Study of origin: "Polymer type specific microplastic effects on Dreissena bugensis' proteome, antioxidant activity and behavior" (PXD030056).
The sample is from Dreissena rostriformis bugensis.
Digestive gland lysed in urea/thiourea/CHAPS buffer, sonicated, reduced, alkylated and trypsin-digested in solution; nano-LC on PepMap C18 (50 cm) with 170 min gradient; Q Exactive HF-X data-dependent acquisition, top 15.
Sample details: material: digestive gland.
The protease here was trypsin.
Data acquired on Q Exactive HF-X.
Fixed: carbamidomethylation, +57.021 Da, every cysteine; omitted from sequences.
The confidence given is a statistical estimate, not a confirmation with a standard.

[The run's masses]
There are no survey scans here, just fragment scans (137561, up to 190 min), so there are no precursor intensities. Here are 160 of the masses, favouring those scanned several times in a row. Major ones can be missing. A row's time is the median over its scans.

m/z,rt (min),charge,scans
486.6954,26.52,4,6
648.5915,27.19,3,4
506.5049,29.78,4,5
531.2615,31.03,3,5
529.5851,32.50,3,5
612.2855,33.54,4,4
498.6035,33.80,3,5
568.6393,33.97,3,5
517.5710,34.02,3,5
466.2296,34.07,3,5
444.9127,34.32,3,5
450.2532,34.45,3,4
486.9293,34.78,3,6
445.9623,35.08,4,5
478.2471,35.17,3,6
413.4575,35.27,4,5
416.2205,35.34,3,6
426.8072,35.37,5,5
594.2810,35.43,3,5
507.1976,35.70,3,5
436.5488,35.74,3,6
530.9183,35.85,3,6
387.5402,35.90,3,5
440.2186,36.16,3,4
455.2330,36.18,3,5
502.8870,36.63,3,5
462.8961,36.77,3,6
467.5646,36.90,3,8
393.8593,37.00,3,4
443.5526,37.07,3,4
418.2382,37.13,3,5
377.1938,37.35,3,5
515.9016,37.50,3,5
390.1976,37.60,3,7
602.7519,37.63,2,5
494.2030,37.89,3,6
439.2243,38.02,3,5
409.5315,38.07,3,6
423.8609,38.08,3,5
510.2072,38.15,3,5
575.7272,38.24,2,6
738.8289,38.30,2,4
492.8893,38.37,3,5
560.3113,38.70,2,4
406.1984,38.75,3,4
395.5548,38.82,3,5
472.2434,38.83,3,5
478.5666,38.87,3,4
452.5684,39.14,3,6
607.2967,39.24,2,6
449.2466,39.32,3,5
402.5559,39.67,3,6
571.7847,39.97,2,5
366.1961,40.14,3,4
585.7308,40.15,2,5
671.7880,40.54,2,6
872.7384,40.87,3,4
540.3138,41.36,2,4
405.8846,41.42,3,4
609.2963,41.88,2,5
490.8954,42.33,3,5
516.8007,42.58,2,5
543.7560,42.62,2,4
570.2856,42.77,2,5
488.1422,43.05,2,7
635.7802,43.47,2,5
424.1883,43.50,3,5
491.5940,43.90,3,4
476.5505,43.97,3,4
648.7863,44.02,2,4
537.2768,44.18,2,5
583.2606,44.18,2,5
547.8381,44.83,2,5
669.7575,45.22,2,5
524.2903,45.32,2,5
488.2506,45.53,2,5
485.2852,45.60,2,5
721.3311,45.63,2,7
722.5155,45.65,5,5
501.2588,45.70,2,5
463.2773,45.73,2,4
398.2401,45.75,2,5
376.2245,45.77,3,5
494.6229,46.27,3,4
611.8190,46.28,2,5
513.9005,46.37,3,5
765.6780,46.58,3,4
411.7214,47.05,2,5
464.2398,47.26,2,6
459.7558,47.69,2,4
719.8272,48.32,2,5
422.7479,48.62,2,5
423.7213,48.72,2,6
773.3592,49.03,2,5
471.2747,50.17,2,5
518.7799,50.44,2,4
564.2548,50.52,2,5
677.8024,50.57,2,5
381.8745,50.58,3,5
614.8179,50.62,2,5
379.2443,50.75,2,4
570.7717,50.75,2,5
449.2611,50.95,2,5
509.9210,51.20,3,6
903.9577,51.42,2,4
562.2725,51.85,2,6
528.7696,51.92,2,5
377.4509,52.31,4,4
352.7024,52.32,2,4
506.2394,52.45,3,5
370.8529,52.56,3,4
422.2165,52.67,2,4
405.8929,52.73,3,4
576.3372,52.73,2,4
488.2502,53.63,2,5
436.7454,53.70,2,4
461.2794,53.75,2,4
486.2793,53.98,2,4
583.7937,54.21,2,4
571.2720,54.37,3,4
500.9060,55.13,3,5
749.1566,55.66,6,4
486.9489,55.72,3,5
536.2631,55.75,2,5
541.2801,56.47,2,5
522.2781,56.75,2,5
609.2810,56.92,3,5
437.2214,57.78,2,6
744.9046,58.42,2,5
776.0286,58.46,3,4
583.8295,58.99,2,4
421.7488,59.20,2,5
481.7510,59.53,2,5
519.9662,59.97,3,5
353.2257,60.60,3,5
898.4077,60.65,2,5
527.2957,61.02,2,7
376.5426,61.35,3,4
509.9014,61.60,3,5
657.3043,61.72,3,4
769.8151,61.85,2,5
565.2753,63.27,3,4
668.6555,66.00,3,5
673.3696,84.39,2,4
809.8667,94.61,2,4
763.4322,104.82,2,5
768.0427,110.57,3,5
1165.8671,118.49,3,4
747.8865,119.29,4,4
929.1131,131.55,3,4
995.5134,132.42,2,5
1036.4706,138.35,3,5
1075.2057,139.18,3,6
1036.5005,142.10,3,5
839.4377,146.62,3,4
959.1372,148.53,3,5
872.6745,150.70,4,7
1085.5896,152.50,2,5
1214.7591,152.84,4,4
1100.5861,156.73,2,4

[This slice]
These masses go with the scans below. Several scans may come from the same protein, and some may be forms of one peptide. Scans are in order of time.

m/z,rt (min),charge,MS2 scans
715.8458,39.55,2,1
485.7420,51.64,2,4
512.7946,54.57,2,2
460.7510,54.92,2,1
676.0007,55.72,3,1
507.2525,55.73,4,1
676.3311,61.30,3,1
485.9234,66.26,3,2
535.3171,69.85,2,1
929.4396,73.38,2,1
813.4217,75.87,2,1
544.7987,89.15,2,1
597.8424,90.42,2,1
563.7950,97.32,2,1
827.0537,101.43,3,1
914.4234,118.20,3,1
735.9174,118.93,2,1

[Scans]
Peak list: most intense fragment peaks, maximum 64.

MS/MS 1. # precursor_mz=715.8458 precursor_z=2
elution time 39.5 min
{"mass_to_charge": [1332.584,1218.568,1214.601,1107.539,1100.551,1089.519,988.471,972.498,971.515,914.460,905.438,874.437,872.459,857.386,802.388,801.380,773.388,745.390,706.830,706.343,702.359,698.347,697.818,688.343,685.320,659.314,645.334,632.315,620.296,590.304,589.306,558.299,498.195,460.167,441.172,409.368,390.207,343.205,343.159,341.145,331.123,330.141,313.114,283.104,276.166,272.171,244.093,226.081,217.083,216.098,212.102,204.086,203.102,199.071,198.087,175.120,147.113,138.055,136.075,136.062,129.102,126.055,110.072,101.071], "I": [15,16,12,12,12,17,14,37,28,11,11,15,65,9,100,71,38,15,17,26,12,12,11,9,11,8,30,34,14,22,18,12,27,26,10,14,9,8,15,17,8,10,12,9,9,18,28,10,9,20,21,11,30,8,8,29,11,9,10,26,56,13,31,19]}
Fragment ions:
175.120 → y1 +R
272.171 → y2 +P
343.205 → y3 +A
558.299 → y5 +SQ
645.334 → y6 +S
773.388 → y7 +Q
872.459 → y8 +V
971.515 → y9 +V
1100.551 → y10 +E
1214.601 → y11 +N
217.083 → b2 +SE
331.123 → b3 +N
460.167 → b4 +E
199.071 → b2-H2O
313.114 → b3-H2O
706.830 → parent-H2O++
343.159 → int NEV
101.071 → imm. Q
Possible sequences: {"SENEVVQSSQAPR": "99%"}
From: Nucleoporin NUP53 (DPMN_018374, A0A9D4NGJ3, Dreissena polymorpha)
Probably mixed in: QSNQGIPDAQTNR (2+, m/z 714.85): b2 216.098, b3 330.141, y3 390.207, y5 589.306, y7 801.380, y8 914.460

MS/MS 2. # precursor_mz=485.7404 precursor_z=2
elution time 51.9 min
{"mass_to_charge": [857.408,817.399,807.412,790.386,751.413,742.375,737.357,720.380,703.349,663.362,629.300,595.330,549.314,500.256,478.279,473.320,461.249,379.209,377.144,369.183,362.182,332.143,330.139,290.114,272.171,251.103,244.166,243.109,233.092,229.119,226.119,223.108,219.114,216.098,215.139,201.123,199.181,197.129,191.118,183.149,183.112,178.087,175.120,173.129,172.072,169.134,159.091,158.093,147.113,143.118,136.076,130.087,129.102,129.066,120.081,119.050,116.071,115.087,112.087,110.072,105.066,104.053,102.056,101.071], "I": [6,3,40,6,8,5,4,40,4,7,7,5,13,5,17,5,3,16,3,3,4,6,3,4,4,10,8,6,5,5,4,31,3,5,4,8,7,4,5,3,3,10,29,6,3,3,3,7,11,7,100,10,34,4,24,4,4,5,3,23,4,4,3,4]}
Fragment ions:
175.120 → y1 +R
379.209 → y3 +GF
478.279 → y4 +V
549.314 → y5 +A
663.362 → y6 +N
720.380 → y7 +G
807.412 → y8 +S
251.103 → b2 +YS
158.093 → y1-NH3
362.182 → y3-NH3
461.249 → y4-NH3
703.349 → y7-NH3
790.386 → y8-NH3
233.092 → b2-H2O
290.114 → b3-H2O
223.108 → a2
172.072 → int GN
243.109 → int GNA
330.139 → int SGNA
112.087 → imm. R-NH3
120.081 → imm. F
136.076 → imm. Y
Possible sequences: {"YSGNAVGFR": "99%"}
From: Inverted formin-2 (DPMN_109750, A0A9D4KBB3, Dreissena polymorpha)

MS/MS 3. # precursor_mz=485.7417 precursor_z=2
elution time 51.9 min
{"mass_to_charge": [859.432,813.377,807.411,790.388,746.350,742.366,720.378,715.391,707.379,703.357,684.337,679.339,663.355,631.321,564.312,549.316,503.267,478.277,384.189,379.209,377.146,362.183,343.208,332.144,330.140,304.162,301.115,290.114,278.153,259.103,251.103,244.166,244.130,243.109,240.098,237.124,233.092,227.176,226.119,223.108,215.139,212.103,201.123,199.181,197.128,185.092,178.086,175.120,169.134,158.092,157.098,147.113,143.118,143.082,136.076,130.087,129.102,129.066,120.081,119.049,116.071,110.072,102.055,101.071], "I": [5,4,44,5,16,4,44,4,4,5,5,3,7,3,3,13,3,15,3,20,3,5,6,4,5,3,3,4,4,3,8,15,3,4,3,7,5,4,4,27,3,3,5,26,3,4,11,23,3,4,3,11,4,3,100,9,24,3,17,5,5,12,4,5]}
Same precursor as scan 2 and at about the same time. Shared peaks include scan 2's b2, y1, y3, y4, y5, y6, y7 and y8.
Fragment ions:
175.120 → y1 +R
379.209 → y3 +GF
478.277 → y4 +V
549.316 → y5 +A
663.355 → y6 +N
720.378 → y7 +G
807.411 → y8 +S
251.103 → b2 +YS
158.092 → y1-NH3
362.183 → y3-NH3
703.357 → y7-NH3
790.388 → y8-NH3
233.092 → b2-H2O
290.114 → b3-H2O
223.108 → a2
129.102 → int VG-CO
157.098 → int VG
243.109 → int GNA
259.103 → int SGN
330.140 → int SGNA
120.081 → imm. F
136.076 → imm. Y
Possible sequences: {"YSGNAVGFR": "99%"}
From: Inverted formin-2 (DPMN_109750, A0A9D4KBB3, Dreissena polymorpha)

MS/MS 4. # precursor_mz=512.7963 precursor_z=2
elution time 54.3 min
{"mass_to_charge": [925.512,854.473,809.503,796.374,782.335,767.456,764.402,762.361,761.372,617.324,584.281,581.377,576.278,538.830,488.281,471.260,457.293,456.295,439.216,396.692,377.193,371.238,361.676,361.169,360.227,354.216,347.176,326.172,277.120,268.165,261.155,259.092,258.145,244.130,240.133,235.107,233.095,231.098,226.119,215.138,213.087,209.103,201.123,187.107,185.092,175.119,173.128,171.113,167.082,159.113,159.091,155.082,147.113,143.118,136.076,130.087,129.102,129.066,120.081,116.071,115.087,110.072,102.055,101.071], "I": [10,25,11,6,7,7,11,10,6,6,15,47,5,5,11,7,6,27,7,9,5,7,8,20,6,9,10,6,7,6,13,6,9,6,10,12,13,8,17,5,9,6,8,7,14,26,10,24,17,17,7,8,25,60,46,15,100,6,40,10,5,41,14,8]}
Fragment ions:
175.119 → y1 +R
371.238 → y3 +PV
581.377 → y5 +PL
854.473 → y8 +SGE
925.512 → y9 +A
171.113 → b2 +VA
258.145 → b3 +S
354.216 → y3-NH3
240.133 → b3-H2O
143.118 → a2
102.055 → imm. E
Possible sequences: {"VASGEPLPVR": "90%"}
From: Methylcrotonoyl-CoA carboxylase subunit alpha, mitochondrial (DPMN_100243, A0A9D4LFF0, Dreissena polymorpha)

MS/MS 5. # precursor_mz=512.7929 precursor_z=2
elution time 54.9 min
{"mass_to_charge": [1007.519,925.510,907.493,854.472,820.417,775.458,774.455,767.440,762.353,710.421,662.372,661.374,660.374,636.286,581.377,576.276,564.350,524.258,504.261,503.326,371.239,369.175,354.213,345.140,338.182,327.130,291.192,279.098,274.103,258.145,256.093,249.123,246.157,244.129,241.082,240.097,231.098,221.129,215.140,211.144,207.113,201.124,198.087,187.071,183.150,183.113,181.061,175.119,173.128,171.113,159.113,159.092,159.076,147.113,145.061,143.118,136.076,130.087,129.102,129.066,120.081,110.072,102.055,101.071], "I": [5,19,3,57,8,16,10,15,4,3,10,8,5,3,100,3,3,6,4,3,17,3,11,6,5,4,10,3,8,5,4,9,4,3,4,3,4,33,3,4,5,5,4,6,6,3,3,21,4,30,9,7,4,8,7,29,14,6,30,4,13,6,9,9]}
The same precursor as scan 4. Shared peaks include scan 4's b2, b3, y1, y3, y5, y8 and y9.
Fragment ions:
175.119 → y1 +R
371.239 → y3 +PV
581.377 → y5 +PL
291.192 → y5++
710.421 → y6 +E
767.440 → y7 +G
854.472 → y8 +S
925.510 → y9 +A
171.113 → b2 +VA
258.145 → b3 +S
354.213 → y3-NH3
564.350 → y5-NH3
907.493 → y9-H2O
143.118 → a2
145.061 → int SG
159.076 → int AS
183.150 → int PL-CO
187.071 → int GE
211.144 → int PL
256.093 → int SGE-H2O
274.103 → int SGE
345.140 → int ASGE
102.055 → imm. E
Possible sequences: {"VASGEPLPVR": "99%"}
From: Methylcrotonoyl-CoA carboxylase subunit alpha, mitochondrial (DPMN_100243, A0A9D4LFF0, Dreissena polymorpha)

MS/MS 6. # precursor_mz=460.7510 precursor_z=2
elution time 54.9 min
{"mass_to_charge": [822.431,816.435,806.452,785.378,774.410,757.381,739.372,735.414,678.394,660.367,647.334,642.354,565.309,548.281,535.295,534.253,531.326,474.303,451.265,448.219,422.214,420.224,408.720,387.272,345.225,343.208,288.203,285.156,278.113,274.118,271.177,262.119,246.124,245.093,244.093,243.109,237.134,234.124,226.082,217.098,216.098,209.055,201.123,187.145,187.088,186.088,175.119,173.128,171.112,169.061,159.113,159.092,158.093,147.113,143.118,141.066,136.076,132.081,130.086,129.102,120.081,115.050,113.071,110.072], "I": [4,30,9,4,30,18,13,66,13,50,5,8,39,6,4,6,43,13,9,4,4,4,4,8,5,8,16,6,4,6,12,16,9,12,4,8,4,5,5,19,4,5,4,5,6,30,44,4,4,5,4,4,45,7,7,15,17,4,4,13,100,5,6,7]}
Fragment ions:
175.119 → y1 +R
288.203 → y2 +I
451.265 → y3 +Y
565.309 → y4 +N
678.394 → y5 +I
735.414 → y6 +G
806.452 → y7 +A
186.088 → b2 +NA
243.109 → b3 +G
271.177 → y2-NH3
548.281 → y4-NH3
169.061 → b2-NH3
226.082 → b3-NH3
158.093 → a2
285.156 → int GIN
448.219 → int GINY
136.076 → imm. Y
Possible sequences: {"NAGINYIR": "99%"}
From: Uncharacterized protein (DPMN_103867, A0A9D4H9A3, Dreissena polymorpha)
Probably mixed in: FNEGSVIR (2+, m/z 461.24): b2 262.119, y3 387.272, y4 474.303, y5 531.326, y6 660.367, y7 774.410

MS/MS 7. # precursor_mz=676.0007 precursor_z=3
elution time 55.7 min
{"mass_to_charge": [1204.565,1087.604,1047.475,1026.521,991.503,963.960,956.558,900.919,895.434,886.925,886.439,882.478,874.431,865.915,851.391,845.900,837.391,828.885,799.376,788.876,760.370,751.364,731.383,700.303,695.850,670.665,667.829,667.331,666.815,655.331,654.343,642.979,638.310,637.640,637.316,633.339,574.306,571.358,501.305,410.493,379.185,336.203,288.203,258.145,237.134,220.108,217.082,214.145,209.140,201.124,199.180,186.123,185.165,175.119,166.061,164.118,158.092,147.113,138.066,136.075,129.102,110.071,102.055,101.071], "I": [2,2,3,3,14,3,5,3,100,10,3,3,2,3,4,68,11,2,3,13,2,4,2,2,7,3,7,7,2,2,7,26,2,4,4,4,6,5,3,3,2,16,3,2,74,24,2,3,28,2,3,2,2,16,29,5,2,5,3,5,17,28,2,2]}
Fragment ions:
175.119 → y1 +R
288.203 → y2 +I
571.358 → y5 +PVS
731.383 → y6 +C
991.503 → y8 +PY
574.306 → y9++ +R
695.850 → y11++ +NE
760.370 → y12++ +E
788.876 → y13++ +G
845.900 → y14++ +N
895.434 → y15++ +V
963.960 → y16++ +H
642.979 → y16+++
237.134 → b2 +VH
336.203 → b3 +V
158.092 → y1-NH3
751.364 → y12-H2O++
837.391 → y14-NH3++
886.439 → y15-H2O++
886.925 → y15-NH3++
209.140 → a2
201.124 → int SI
102.055 → imm. E
110.071 → imm. H
136.075 → imm. Y
Possible sequences: {"VHVNGENERPYCPVSIR": "99%"}
From: Doublecortin domain-containing protein (DPMN_187382, A0A9D4I7G1, Dreissena polymorpha)

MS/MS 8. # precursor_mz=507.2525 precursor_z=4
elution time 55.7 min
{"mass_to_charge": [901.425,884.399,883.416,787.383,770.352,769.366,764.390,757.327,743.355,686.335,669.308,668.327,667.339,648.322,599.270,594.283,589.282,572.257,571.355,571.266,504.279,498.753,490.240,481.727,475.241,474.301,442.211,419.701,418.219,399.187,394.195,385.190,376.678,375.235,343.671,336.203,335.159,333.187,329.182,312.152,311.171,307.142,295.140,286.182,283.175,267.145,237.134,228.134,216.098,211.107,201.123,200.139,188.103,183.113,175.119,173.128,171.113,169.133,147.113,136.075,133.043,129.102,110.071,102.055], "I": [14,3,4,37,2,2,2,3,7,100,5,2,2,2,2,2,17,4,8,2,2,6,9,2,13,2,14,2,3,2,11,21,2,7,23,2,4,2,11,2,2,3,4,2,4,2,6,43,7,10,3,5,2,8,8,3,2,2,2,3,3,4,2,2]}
Same neutral mass as scan 7, in a different charge state and at about the same time. Recurring here: scan 7's b2, b3, y1 and y5.
Fragment ions:
175.119 → y1 +R
375.235 → y3 +SI
474.301 → y4 +V
571.355 → y5 +P
286.182 → y5++
237.134 → b2 +VH
336.203 → b3 +V
490.240 → b5-NH3
102.055 → imm. E
110.071 → imm. H
133.043 → imm. C(cam)
136.075 → imm. Y
Possible sequences: {"VHVNGENERPYCPVSIR": "90%"}
From: Doublecortin domain-containing protein (DPMN_187382, A0A9D4I7G1, Dreissena polymorpha)
Probably mixed in: LNTPNGGWR (2+, m/z 507.76): b2 228.134, b3 329.182, y3 418.219, y4 475.241, y5 589.282, y6 686.335, y7 787.383, y8 901.425

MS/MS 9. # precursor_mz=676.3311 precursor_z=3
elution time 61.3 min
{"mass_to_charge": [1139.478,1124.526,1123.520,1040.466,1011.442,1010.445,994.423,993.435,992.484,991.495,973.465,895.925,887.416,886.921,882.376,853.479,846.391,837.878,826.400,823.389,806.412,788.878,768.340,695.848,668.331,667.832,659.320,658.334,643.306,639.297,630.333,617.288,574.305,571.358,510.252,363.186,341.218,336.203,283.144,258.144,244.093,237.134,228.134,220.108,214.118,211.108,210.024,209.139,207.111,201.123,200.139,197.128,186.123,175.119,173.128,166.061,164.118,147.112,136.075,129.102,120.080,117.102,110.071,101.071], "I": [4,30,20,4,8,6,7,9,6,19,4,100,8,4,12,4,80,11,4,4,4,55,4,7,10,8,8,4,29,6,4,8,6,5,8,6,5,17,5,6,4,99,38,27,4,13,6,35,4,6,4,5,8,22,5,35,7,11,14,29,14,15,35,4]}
Compared with scan 8, this peptide measures about 0.99 Da heavier. The peaks in common include that scan's b2, b3, y1 and y5.
Fragment ions:
175.119 → y1 +R
571.358 → y5
991.495 → y8 +PYC
574.305 → y9++ +R
695.848 → y11++ +NE
788.878 → y13++ +GE
846.391 → y14++ +N[Deamidated]
895.925 → y15++ +V
643.306 → y16+++ +H
237.134 → b2 +VH
336.203 → b3 +V
837.878 → y14-NH3++
886.921 → y15-H2O++
887.416 → y15-NH3++
768.340 → b13-H2O++
209.139 → a2
173.128 → int SI-CO
197.128 → int PV
201.123 → int SI
244.093 → int EN
110.071 → imm. H
136.075 → imm. Y
Possible sequences: {"VHVN[Deamidated]GENERPYCPVSIR": "99%"}
From: Doublecortin domain-containing protein (DPMN_187382, A0A9D4I7G1, Dreissena polymorpha)

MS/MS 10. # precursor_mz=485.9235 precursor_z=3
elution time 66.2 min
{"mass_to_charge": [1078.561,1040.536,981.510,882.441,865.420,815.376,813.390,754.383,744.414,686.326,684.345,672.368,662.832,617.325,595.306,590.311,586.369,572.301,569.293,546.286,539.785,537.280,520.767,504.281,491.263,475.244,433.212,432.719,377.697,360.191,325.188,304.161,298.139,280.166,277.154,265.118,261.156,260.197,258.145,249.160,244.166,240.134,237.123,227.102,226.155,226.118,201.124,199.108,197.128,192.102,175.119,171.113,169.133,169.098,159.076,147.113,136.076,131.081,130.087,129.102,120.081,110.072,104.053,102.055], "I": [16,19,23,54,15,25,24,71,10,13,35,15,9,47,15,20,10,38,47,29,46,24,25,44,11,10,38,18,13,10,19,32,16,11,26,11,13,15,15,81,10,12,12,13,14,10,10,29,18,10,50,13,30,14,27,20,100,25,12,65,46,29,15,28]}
Fragment ions:
175.119 → y1 +R
304.161 → y2 +E
546.286 → y4 +LE
617.325 → y5 +A
754.383 → y6 +H
377.697 → y6++
882.441 → y7 +Q
981.510 → y8 +V
491.263 → y8++
1078.561 → y9 +P
539.785 → y9++
590.311 → y10++ +T
277.154 → b2 +IY
865.420 → y7-NH3
432.719 → y7-H2O++
662.832 → y11-H2O++
360.191 → b3-H2O
249.160 → a2
169.133 → int PV-CO
171.113 → int TP-CO
197.128 → int PV
199.108 → int TP
237.123 → int YT-CO
265.118 → int YT
325.188 → int PVQ
102.055 → imm. E
110.072 → imm. H
136.076 → imm. Y
Possible sequences: {"IYTPVQHALEER": "99%"}
From: Doublecortin domain-containing protein (DPMN_187382, A0A9D4I7G1, Dreissena polymorpha)

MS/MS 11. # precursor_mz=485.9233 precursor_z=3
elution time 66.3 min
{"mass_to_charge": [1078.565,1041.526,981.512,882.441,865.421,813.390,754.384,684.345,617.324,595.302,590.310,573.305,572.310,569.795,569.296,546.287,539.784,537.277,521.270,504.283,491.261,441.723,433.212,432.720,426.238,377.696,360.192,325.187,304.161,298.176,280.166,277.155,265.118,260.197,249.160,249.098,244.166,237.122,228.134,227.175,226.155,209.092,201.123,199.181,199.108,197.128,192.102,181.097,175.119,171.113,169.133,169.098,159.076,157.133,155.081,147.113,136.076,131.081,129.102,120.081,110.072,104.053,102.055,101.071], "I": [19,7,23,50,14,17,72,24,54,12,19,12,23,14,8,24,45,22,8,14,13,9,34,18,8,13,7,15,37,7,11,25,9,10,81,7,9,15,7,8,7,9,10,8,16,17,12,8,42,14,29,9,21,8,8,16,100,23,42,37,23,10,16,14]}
Same precursor as scan 10 and at about the same time. The peaks in common include scan 10's y6, y6++, y7, y8, y8++, y9, y9++ and y10++.
Fragment ions:
175.119 → y1 +R
304.161 → y2 +E
546.287 → y4 +LE
617.324 → y5 +A
754.384 → y6 +H
377.696 → y6++
882.441 → y7 +Q
441.723 → y7++
981.512 → y8 +V
491.261 → y8++
1078.565 → y9 +P
539.784 → y9++
590.310 → y10++ +T
277.155 → b2 +IY
865.421 → y7-NH3
432.720 → y7-H2O++
360.192 → b3-H2O
249.160 → a2
169.133 → int PV-CO
171.113 → int TP-CO
181.097 → int TP-H2O
197.128 → int PV
199.108 → int TP
228.134 → int VQ
237.122 → int YT-CO
265.118 → int YT
280.166 → int TPV-H2O
298.176 → int TPV
325.187 → int PVQ
426.238 → int TPVQ
101.071 → imm. Q
102.055 → imm. E
110.072 → imm. H
136.076 → imm. Y
Possible sequences: {"IYTPVQHALEER": "99%"}
From: Doublecortin domain-containing protein (DPMN_187382, A0A9D4I7G1, Dreissena polymorpha)

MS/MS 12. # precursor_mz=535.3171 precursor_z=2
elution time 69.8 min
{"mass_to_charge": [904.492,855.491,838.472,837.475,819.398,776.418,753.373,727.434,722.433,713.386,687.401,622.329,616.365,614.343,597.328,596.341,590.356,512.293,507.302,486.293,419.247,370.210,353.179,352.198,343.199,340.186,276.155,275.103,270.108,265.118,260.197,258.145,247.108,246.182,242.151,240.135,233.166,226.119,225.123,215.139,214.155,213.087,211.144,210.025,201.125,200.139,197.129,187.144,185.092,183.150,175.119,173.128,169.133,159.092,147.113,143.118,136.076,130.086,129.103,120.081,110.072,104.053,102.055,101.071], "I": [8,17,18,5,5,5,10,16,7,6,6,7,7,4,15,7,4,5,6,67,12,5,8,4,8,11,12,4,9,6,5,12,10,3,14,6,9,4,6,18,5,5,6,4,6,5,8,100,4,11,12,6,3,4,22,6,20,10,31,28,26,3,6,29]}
Fragment ions:
147.113 → y1 +K
276.155 → y2 +E
486.293 → y4 +PI
727.434 → y6 +LQ
855.491 → y7 +Q
215.139 → b2 +TL
343.199 → b3 +Q
129.103 → y1-H2O
130.086 → y1-NH3
258.145 → y2-H2O
596.341 → y5-H2O
597.328 → y5-NH3
837.475 → y7-H2O
838.472 → y7-NH3
419.247 → y7-H2O++
197.129 → b2-H2O
187.144 → a2
183.150 → int PI-CO
211.144 → int PI
214.155 → int LQ-CO
226.119 → int QP
242.151 → int LQ
340.186 → int PIE
370.210 → int QLQ
101.071 → imm. Q
102.055 → imm. E
Possible sequences: {"TLQLQPIEK": "99%"}
From: Doublecortin domain-containing protein (DPMN_187382, A0A9D4I7G1, Dreissena polymorpha)

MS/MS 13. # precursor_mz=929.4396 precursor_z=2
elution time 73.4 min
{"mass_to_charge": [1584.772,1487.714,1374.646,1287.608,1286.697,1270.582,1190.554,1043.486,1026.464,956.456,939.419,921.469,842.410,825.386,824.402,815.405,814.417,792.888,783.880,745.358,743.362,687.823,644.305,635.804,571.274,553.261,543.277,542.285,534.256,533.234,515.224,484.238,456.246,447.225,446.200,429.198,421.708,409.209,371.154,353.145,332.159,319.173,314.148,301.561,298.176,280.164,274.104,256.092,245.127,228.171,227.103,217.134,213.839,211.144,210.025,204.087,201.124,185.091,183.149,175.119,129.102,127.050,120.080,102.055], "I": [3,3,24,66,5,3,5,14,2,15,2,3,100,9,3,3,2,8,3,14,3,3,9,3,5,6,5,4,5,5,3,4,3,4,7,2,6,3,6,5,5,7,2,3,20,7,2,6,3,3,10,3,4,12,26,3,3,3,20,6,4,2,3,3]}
Fragment ions:
175.119 → y1 +R
319.173 → y3 +GS
447.225 → y4 +Q
534.256 → y5 +S
745.358 → y7 +PN
842.410 → y8 +P
956.456 → y9 +N
1043.486 → y10 +S
1190.554 → y11 +F
1287.608 → y12 +P
644.305 → y12++
1374.646 → y13 +S
687.823 → y13++
1487.714 → y14 +I
1584.772 → y15 +P
792.888 → y15++
274.104 → b3 +GSE
371.154 → b4 +P
484.238 → b5 +I
571.274 → b6 +S
815.405 → b8 +PF
245.127 → y2-NH3
824.402 → y8-H2O
825.386 → y8-NH3
939.419 → y9-NH3
1026.464 → y10-NH3
1270.582 → y12-NH3
635.804 → y12-NH3++
783.880 → y15-H2O++
127.050 → b2-H2O
256.092 → b3-H2O
353.145 → b4-H2O
553.261 → b6-H2O
456.246 → a5
543.277 → a6
183.149 → int PI-CO
185.091 → int SP
201.124 → int IS
211.144 → int PI
227.103 → int EP
280.164 → int PIS-H2O
298.176 → int PIS
314.148 → int SPF-H2O
332.159 → int SPF
446.200 → int PFSN
102.055 → imm. E
120.080 → imm. F
Possible sequences: {"GSEPISPFSNPPNSQGSR": "99%"}
From: Doublecortin domain-containing protein (DPMN_187382, A0A9D4I7G1, Dreissena polymorpha)

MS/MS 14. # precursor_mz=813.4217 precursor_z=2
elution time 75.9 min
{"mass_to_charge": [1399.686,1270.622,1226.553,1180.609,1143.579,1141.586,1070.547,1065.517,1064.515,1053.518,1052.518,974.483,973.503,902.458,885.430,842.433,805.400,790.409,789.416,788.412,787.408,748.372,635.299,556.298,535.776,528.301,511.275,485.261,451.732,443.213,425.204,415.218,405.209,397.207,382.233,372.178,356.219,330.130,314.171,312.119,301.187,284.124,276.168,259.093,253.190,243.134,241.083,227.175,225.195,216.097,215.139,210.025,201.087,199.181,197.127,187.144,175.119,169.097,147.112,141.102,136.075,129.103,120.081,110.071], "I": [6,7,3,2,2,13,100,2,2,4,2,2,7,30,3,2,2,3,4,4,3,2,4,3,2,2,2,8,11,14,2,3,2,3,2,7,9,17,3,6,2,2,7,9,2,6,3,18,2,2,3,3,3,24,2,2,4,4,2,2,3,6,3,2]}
Fragment ions:
175.119 → y1 +R
276.168 → y2 +T
405.209 → y3 +E
635.299 → y5 +TE
805.400 → y7 +GL
902.458 → y8 +P
451.732 → y8++
973.503 → y9 +A
1070.547 → y10 +P
535.776 → y10++
1141.586 → y11 +A
1270.622 → y12 +E
227.175 → b2 +II
356.219 → b3 +E
485.261 → b4 +E
556.298 → b5 +A
885.430 → y8-NH3
1053.518 → y10-NH3
199.181 → a2
528.301 → a5
141.102 → int AP-CO
169.097 → int AP
187.144 → int LT-CO
197.127 → int LT-H2O
201.087 → int EA
215.139 → int LT
241.083 → int EE-H2O
243.134 → int IE
259.093 → int EE
312.119 → int EEA-H2O
330.130 → int EEA
372.178 → int IEE
443.213 → int IEEA
Possible sequences: {"IIEEAPAPGLTEETR": "99%"}
From: Methylcrotonoyl-CoA carboxylase subunit alpha, mitochondrial (DPMN_100243, A0A9D4LFF0, Dreissena polymorpha)

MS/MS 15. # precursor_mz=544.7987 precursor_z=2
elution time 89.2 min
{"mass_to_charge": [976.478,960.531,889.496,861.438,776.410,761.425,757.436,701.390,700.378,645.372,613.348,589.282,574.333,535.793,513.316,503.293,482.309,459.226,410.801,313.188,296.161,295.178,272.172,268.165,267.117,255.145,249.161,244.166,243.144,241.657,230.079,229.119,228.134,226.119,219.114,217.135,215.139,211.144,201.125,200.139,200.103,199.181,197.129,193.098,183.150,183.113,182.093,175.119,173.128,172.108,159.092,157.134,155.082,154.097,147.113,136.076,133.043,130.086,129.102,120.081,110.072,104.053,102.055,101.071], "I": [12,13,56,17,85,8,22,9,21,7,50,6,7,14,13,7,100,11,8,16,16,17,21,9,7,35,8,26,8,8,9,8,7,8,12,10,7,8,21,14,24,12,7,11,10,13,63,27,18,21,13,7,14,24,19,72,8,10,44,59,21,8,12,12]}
Fragment ions:
175.119 → y1 +R
272.172 → y2 +P
482.309 → y4 +PL
241.657 → y4++
613.348 → y5 +M
776.410 → y6 +Y
889.496 → y7 +I
960.531 → y8 +A
200.103 → b2 +QA
313.188 → b3 +I
255.145 → y2-NH3
182.093 → b2-H2O
295.178 → b3-H2O
296.161 → b3-NH3
459.226 → b4-NH3
589.282 → b5-H2O
101.071 → a1
172.108 → a2
535.793 → parent-H2O++
183.150 → int PL-CO
211.144 → int PL
104.053 → imm. M
136.076 → imm. Y
Possible sequences: {"QAIYMPLPR": "99%"}
From: Inverted formin-2 (DPMN_109750, A0A9D4KBB3, Dreissena polymorpha)

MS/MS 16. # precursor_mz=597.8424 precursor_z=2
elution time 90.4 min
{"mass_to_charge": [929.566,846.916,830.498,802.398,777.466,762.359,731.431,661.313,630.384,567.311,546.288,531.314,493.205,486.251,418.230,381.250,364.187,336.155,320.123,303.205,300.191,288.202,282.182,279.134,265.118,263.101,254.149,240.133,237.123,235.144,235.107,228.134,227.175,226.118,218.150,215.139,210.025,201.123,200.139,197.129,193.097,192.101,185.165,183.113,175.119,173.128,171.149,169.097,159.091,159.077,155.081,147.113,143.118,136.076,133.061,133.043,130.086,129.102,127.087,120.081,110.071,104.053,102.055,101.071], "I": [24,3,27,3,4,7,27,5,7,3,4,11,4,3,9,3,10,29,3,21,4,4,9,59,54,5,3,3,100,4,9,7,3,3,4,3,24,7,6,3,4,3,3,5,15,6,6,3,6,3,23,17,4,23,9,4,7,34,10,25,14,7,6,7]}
Fragment ions:
147.113 → y1 +K
303.205 → y3 +GV
418.230 → y4 +D
531.314 → y5 +I
630.384 → y6 +V
731.431 → y7 +T
830.498 → y8 +V
929.566 → y9 +V
265.118 → b2 +TY
364.187 → b3 +V
129.102 → y1-H2O
130.086 → y1-NH3
546.288 → b5-H2O
237.123 → a2
173.128 → int VT-CO
183.113 → int VT-H2O
201.123 → int VT
282.182 → int VVT-H2O
300.191 → int VVT
136.076 → imm. Y
Possible sequences: {"TYVVTVIDGVK as its M+1 isotope": "99%"}
From: Methylcrotonoyl-CoA carboxylase subunit alpha, mitochondrial (DPMN_100243, A0A9D4LFF0, Dreissena polymorpha)

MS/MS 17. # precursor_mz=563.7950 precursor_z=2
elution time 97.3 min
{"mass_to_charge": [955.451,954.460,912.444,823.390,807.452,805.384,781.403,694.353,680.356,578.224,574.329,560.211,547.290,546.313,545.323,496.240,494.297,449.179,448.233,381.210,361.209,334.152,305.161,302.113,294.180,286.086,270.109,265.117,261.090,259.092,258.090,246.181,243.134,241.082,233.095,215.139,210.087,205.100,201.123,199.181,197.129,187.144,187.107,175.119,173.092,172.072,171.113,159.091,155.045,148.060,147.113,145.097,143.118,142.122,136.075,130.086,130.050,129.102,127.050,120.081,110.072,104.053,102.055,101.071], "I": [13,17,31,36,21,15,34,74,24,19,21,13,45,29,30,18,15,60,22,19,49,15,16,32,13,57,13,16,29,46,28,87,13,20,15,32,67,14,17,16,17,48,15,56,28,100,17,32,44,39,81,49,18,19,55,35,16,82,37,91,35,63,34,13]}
Fragment ions:
147.113 → y1 +K
294.180 → y2 +F
381.210 → y3 +S
496.240 → y4 +D
305.161 → y5++ +L
680.356 → y6 +A
781.403 → y7 +T
912.444 → y8 +M
215.139 → b2 +LT
129.102 → y1-H2O
130.086 → y1-NH3
197.129 → b2-H2O
187.144 → a2
104.053 → imm. M
120.081 → imm. F
Possible sequences: {"LTMTALDSFK": "99%"}
From: Inverted formin-2 (DPMN_109750, A0A9D4KBB3, Dreissena polymorpha)

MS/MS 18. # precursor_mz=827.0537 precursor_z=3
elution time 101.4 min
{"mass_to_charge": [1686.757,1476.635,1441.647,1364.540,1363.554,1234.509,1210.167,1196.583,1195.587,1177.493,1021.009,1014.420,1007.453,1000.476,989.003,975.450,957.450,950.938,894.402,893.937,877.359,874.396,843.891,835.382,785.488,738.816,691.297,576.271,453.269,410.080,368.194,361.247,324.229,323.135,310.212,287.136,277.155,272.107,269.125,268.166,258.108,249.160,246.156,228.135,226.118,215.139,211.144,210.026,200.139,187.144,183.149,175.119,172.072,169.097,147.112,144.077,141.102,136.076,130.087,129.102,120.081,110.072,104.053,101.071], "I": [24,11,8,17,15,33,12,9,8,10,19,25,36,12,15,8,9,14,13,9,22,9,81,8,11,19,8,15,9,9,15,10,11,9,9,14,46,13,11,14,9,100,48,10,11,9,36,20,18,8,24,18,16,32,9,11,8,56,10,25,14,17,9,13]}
Fragment ions: none made
Possible sequences: none found

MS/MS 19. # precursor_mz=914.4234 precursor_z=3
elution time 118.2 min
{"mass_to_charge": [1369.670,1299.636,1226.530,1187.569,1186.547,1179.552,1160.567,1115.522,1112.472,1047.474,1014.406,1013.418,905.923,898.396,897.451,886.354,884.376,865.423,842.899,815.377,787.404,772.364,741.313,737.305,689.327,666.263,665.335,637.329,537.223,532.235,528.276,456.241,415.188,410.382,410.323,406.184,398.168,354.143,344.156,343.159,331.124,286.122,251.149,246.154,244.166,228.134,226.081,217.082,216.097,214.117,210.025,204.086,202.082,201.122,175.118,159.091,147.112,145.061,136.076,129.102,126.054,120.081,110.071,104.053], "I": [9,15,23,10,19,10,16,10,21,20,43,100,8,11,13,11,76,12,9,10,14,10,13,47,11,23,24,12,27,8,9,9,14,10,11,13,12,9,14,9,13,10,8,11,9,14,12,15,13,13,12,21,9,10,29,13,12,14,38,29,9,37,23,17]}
Fragment ions:
175.118 → y1 +R
246.154 → y2 +A
406.184 → y3 +C
537.223 → y4 +M
666.263 → y5 +E
737.305 → y6 +A
884.376 → y7 +F
1013.418 → y8 +E
1112.472 → y9 +V
1226.530 → y10 +N
145.061 → b2 +SG
216.097 → b3 +A
344.156 → b4 +Q
415.188 → b5 +A
528.276 → b6 +I
665.335 → b7 +H
1186.547 → b12
1299.636 → b13 +L
815.377 → b16++ +SEN
398.168 → b5-NH3
1369.670 → b14-NH3
201.122 → int LS
214.117 → int NV
217.082 → int SE
251.149 → int IH
331.124 → int SEN
343.159 → int ENV
104.053 → imm. M
110.071 → imm. H
120.081 → imm. F
136.076 → imm. Y
Possible sequences: {"SGAQAIHPGYGFLSENVEFAEMCAR": "99%"}
From: Methylcrotonoyl-CoA carboxylase subunit alpha, mitochondrial (DPMN_100243, A0A9D4LFF0, Dreissena polymorpha)

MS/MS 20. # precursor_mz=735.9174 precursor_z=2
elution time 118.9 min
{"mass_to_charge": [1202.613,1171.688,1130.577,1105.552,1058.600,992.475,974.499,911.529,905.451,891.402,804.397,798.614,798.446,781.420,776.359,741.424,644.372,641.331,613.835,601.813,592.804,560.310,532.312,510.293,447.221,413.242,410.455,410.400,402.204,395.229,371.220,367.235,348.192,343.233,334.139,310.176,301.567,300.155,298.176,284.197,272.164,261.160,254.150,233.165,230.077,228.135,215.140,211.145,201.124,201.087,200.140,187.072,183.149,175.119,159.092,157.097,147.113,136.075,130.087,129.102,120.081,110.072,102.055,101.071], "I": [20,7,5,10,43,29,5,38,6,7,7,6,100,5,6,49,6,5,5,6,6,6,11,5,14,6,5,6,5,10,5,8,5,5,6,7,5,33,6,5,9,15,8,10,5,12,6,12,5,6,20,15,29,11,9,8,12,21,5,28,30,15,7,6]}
Fragment ions:
644.372 → y6
741.424 → y7 +P
371.220 → y7++
798.446 → y8 +G
911.529 → y9 +I
1058.600 → y10 +F
1171.688 → y11 +I
187.072 → b2 +EG
300.155 → b3 +I
413.242 → b4 +I
560.310 → b5 +F
781.420 → y8-NH3
395.229 → b4-H2O
102.055 → a1
272.164 → a3
532.312 → a5
233.165 → int IF-CO
261.160 → int IF
284.197 → int GII
120.081 → imm. F
Possible sequences: {"EGIIFIGPPSSAIR[Methyl]": "30%", "anything else": "70%"}
From: Methylcrotonoyl-CoA carboxylase subunit alpha, mitochondrial (DPMN_100243, A0A9D4LFF0, Dreissena polymorpha), if the peptide is right

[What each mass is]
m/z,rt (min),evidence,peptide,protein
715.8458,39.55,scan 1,SENEVVQSSQAPR,Nucleoporin NUP53 (A0A9D4NGJ3)
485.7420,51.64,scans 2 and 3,YSGNAVGFR,Inverted formin-2 (A0A9D4KBB3)
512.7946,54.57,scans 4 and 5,VASGEPLPVR,"Methylcrotonoyl-CoA carboxylase subunit alpha, mitochondrial (A0A9D4LFF0)"
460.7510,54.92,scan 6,NAGINYIR,Uncharacterized protein (A0A9D4H9A3)
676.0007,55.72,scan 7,VHVNGENERPYCPVSIR,Doublecortin domain-containing protein (A0A9D4I7G1)
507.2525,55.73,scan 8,VHVNGENERPYCPVSIR,Doublecortin domain-containing protein (A0A9D4I7G1)
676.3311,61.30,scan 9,VHVN[Deamidated]GENERPYCPVSIR,Doublecortin domain-containing protein (A0A9D4I7G1)
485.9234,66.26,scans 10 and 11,IYTPVQHALEER,Doublecortin domain-containing protein (A0A9D4I7G1)
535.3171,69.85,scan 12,TLQLQPIEK,Doublecortin domain-containing protein (A0A9D4I7G1)
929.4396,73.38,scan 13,GSEPISPFSNPPNSQGSR,Doublecortin domain-containing protein (A0A9D4I7G1)
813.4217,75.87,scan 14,IIEEAPAPGLTEETR,"Methylcrotonoyl-CoA carboxylase subunit alpha, mitochondrial (A0A9D4LFF0)"
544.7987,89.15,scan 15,QAIYMPLPR,Inverted formin-2 (A0A9D4KBB3)
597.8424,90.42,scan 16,TYVVTVIDGVK as its M+1 isotope,"Methylcrotonoyl-CoA carboxylase subunit alpha, mitochondrial (A0A9D4LFF0)"
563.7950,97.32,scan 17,LTMTALDSFK,Inverted formin-2 (A0A9D4KBB3)
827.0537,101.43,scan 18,unassigned,-
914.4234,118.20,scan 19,SGAQAIHPGYGFLSENVEFAEMCAR,"Methylcrotonoyl-CoA carboxylase subunit alpha, mitochondrial (A0A9D4LFF0)"
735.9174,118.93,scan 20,EGIIFIGPPSSAIR[Methyl] (only a guess),"Methylcrotonoyl-CoA carboxylase subunit alpha, mitochondrial (A0A9D4LFF0), if the peptide is right"

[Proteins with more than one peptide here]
- Scans 2, 3, 15 and 17: 3 peptides of Inverted formin-2 (DPMN_109750, A0A9D4KBB3, Dreissena polymorpha). These scans cover residues 186-195, 348-356 and 766-774 of its 986 residues.
- Scans 4, 5, 14, 16 and 19: 4 peptides of Methylcrotonoyl-CoA carboxylase subunit alpha, mitochondrial (DPMN_100243, A0A9D4LFF0, Dreissena polymorpha). These scans cover residues 98-122, 263-277, 340-349 and 573-583 of its 600 residues. Scan 20 may belong here too.
- Scans 7, 8, 9, 10, 11, 12 and 13: 4 peptides of Doublecortin domain-containing protein (DPMN_187382, A0A9D4I7G1, Dreissena polymorpha). These scans cover residues 154-165, 187-203, 220-228 and 326-343 of its 358 residues.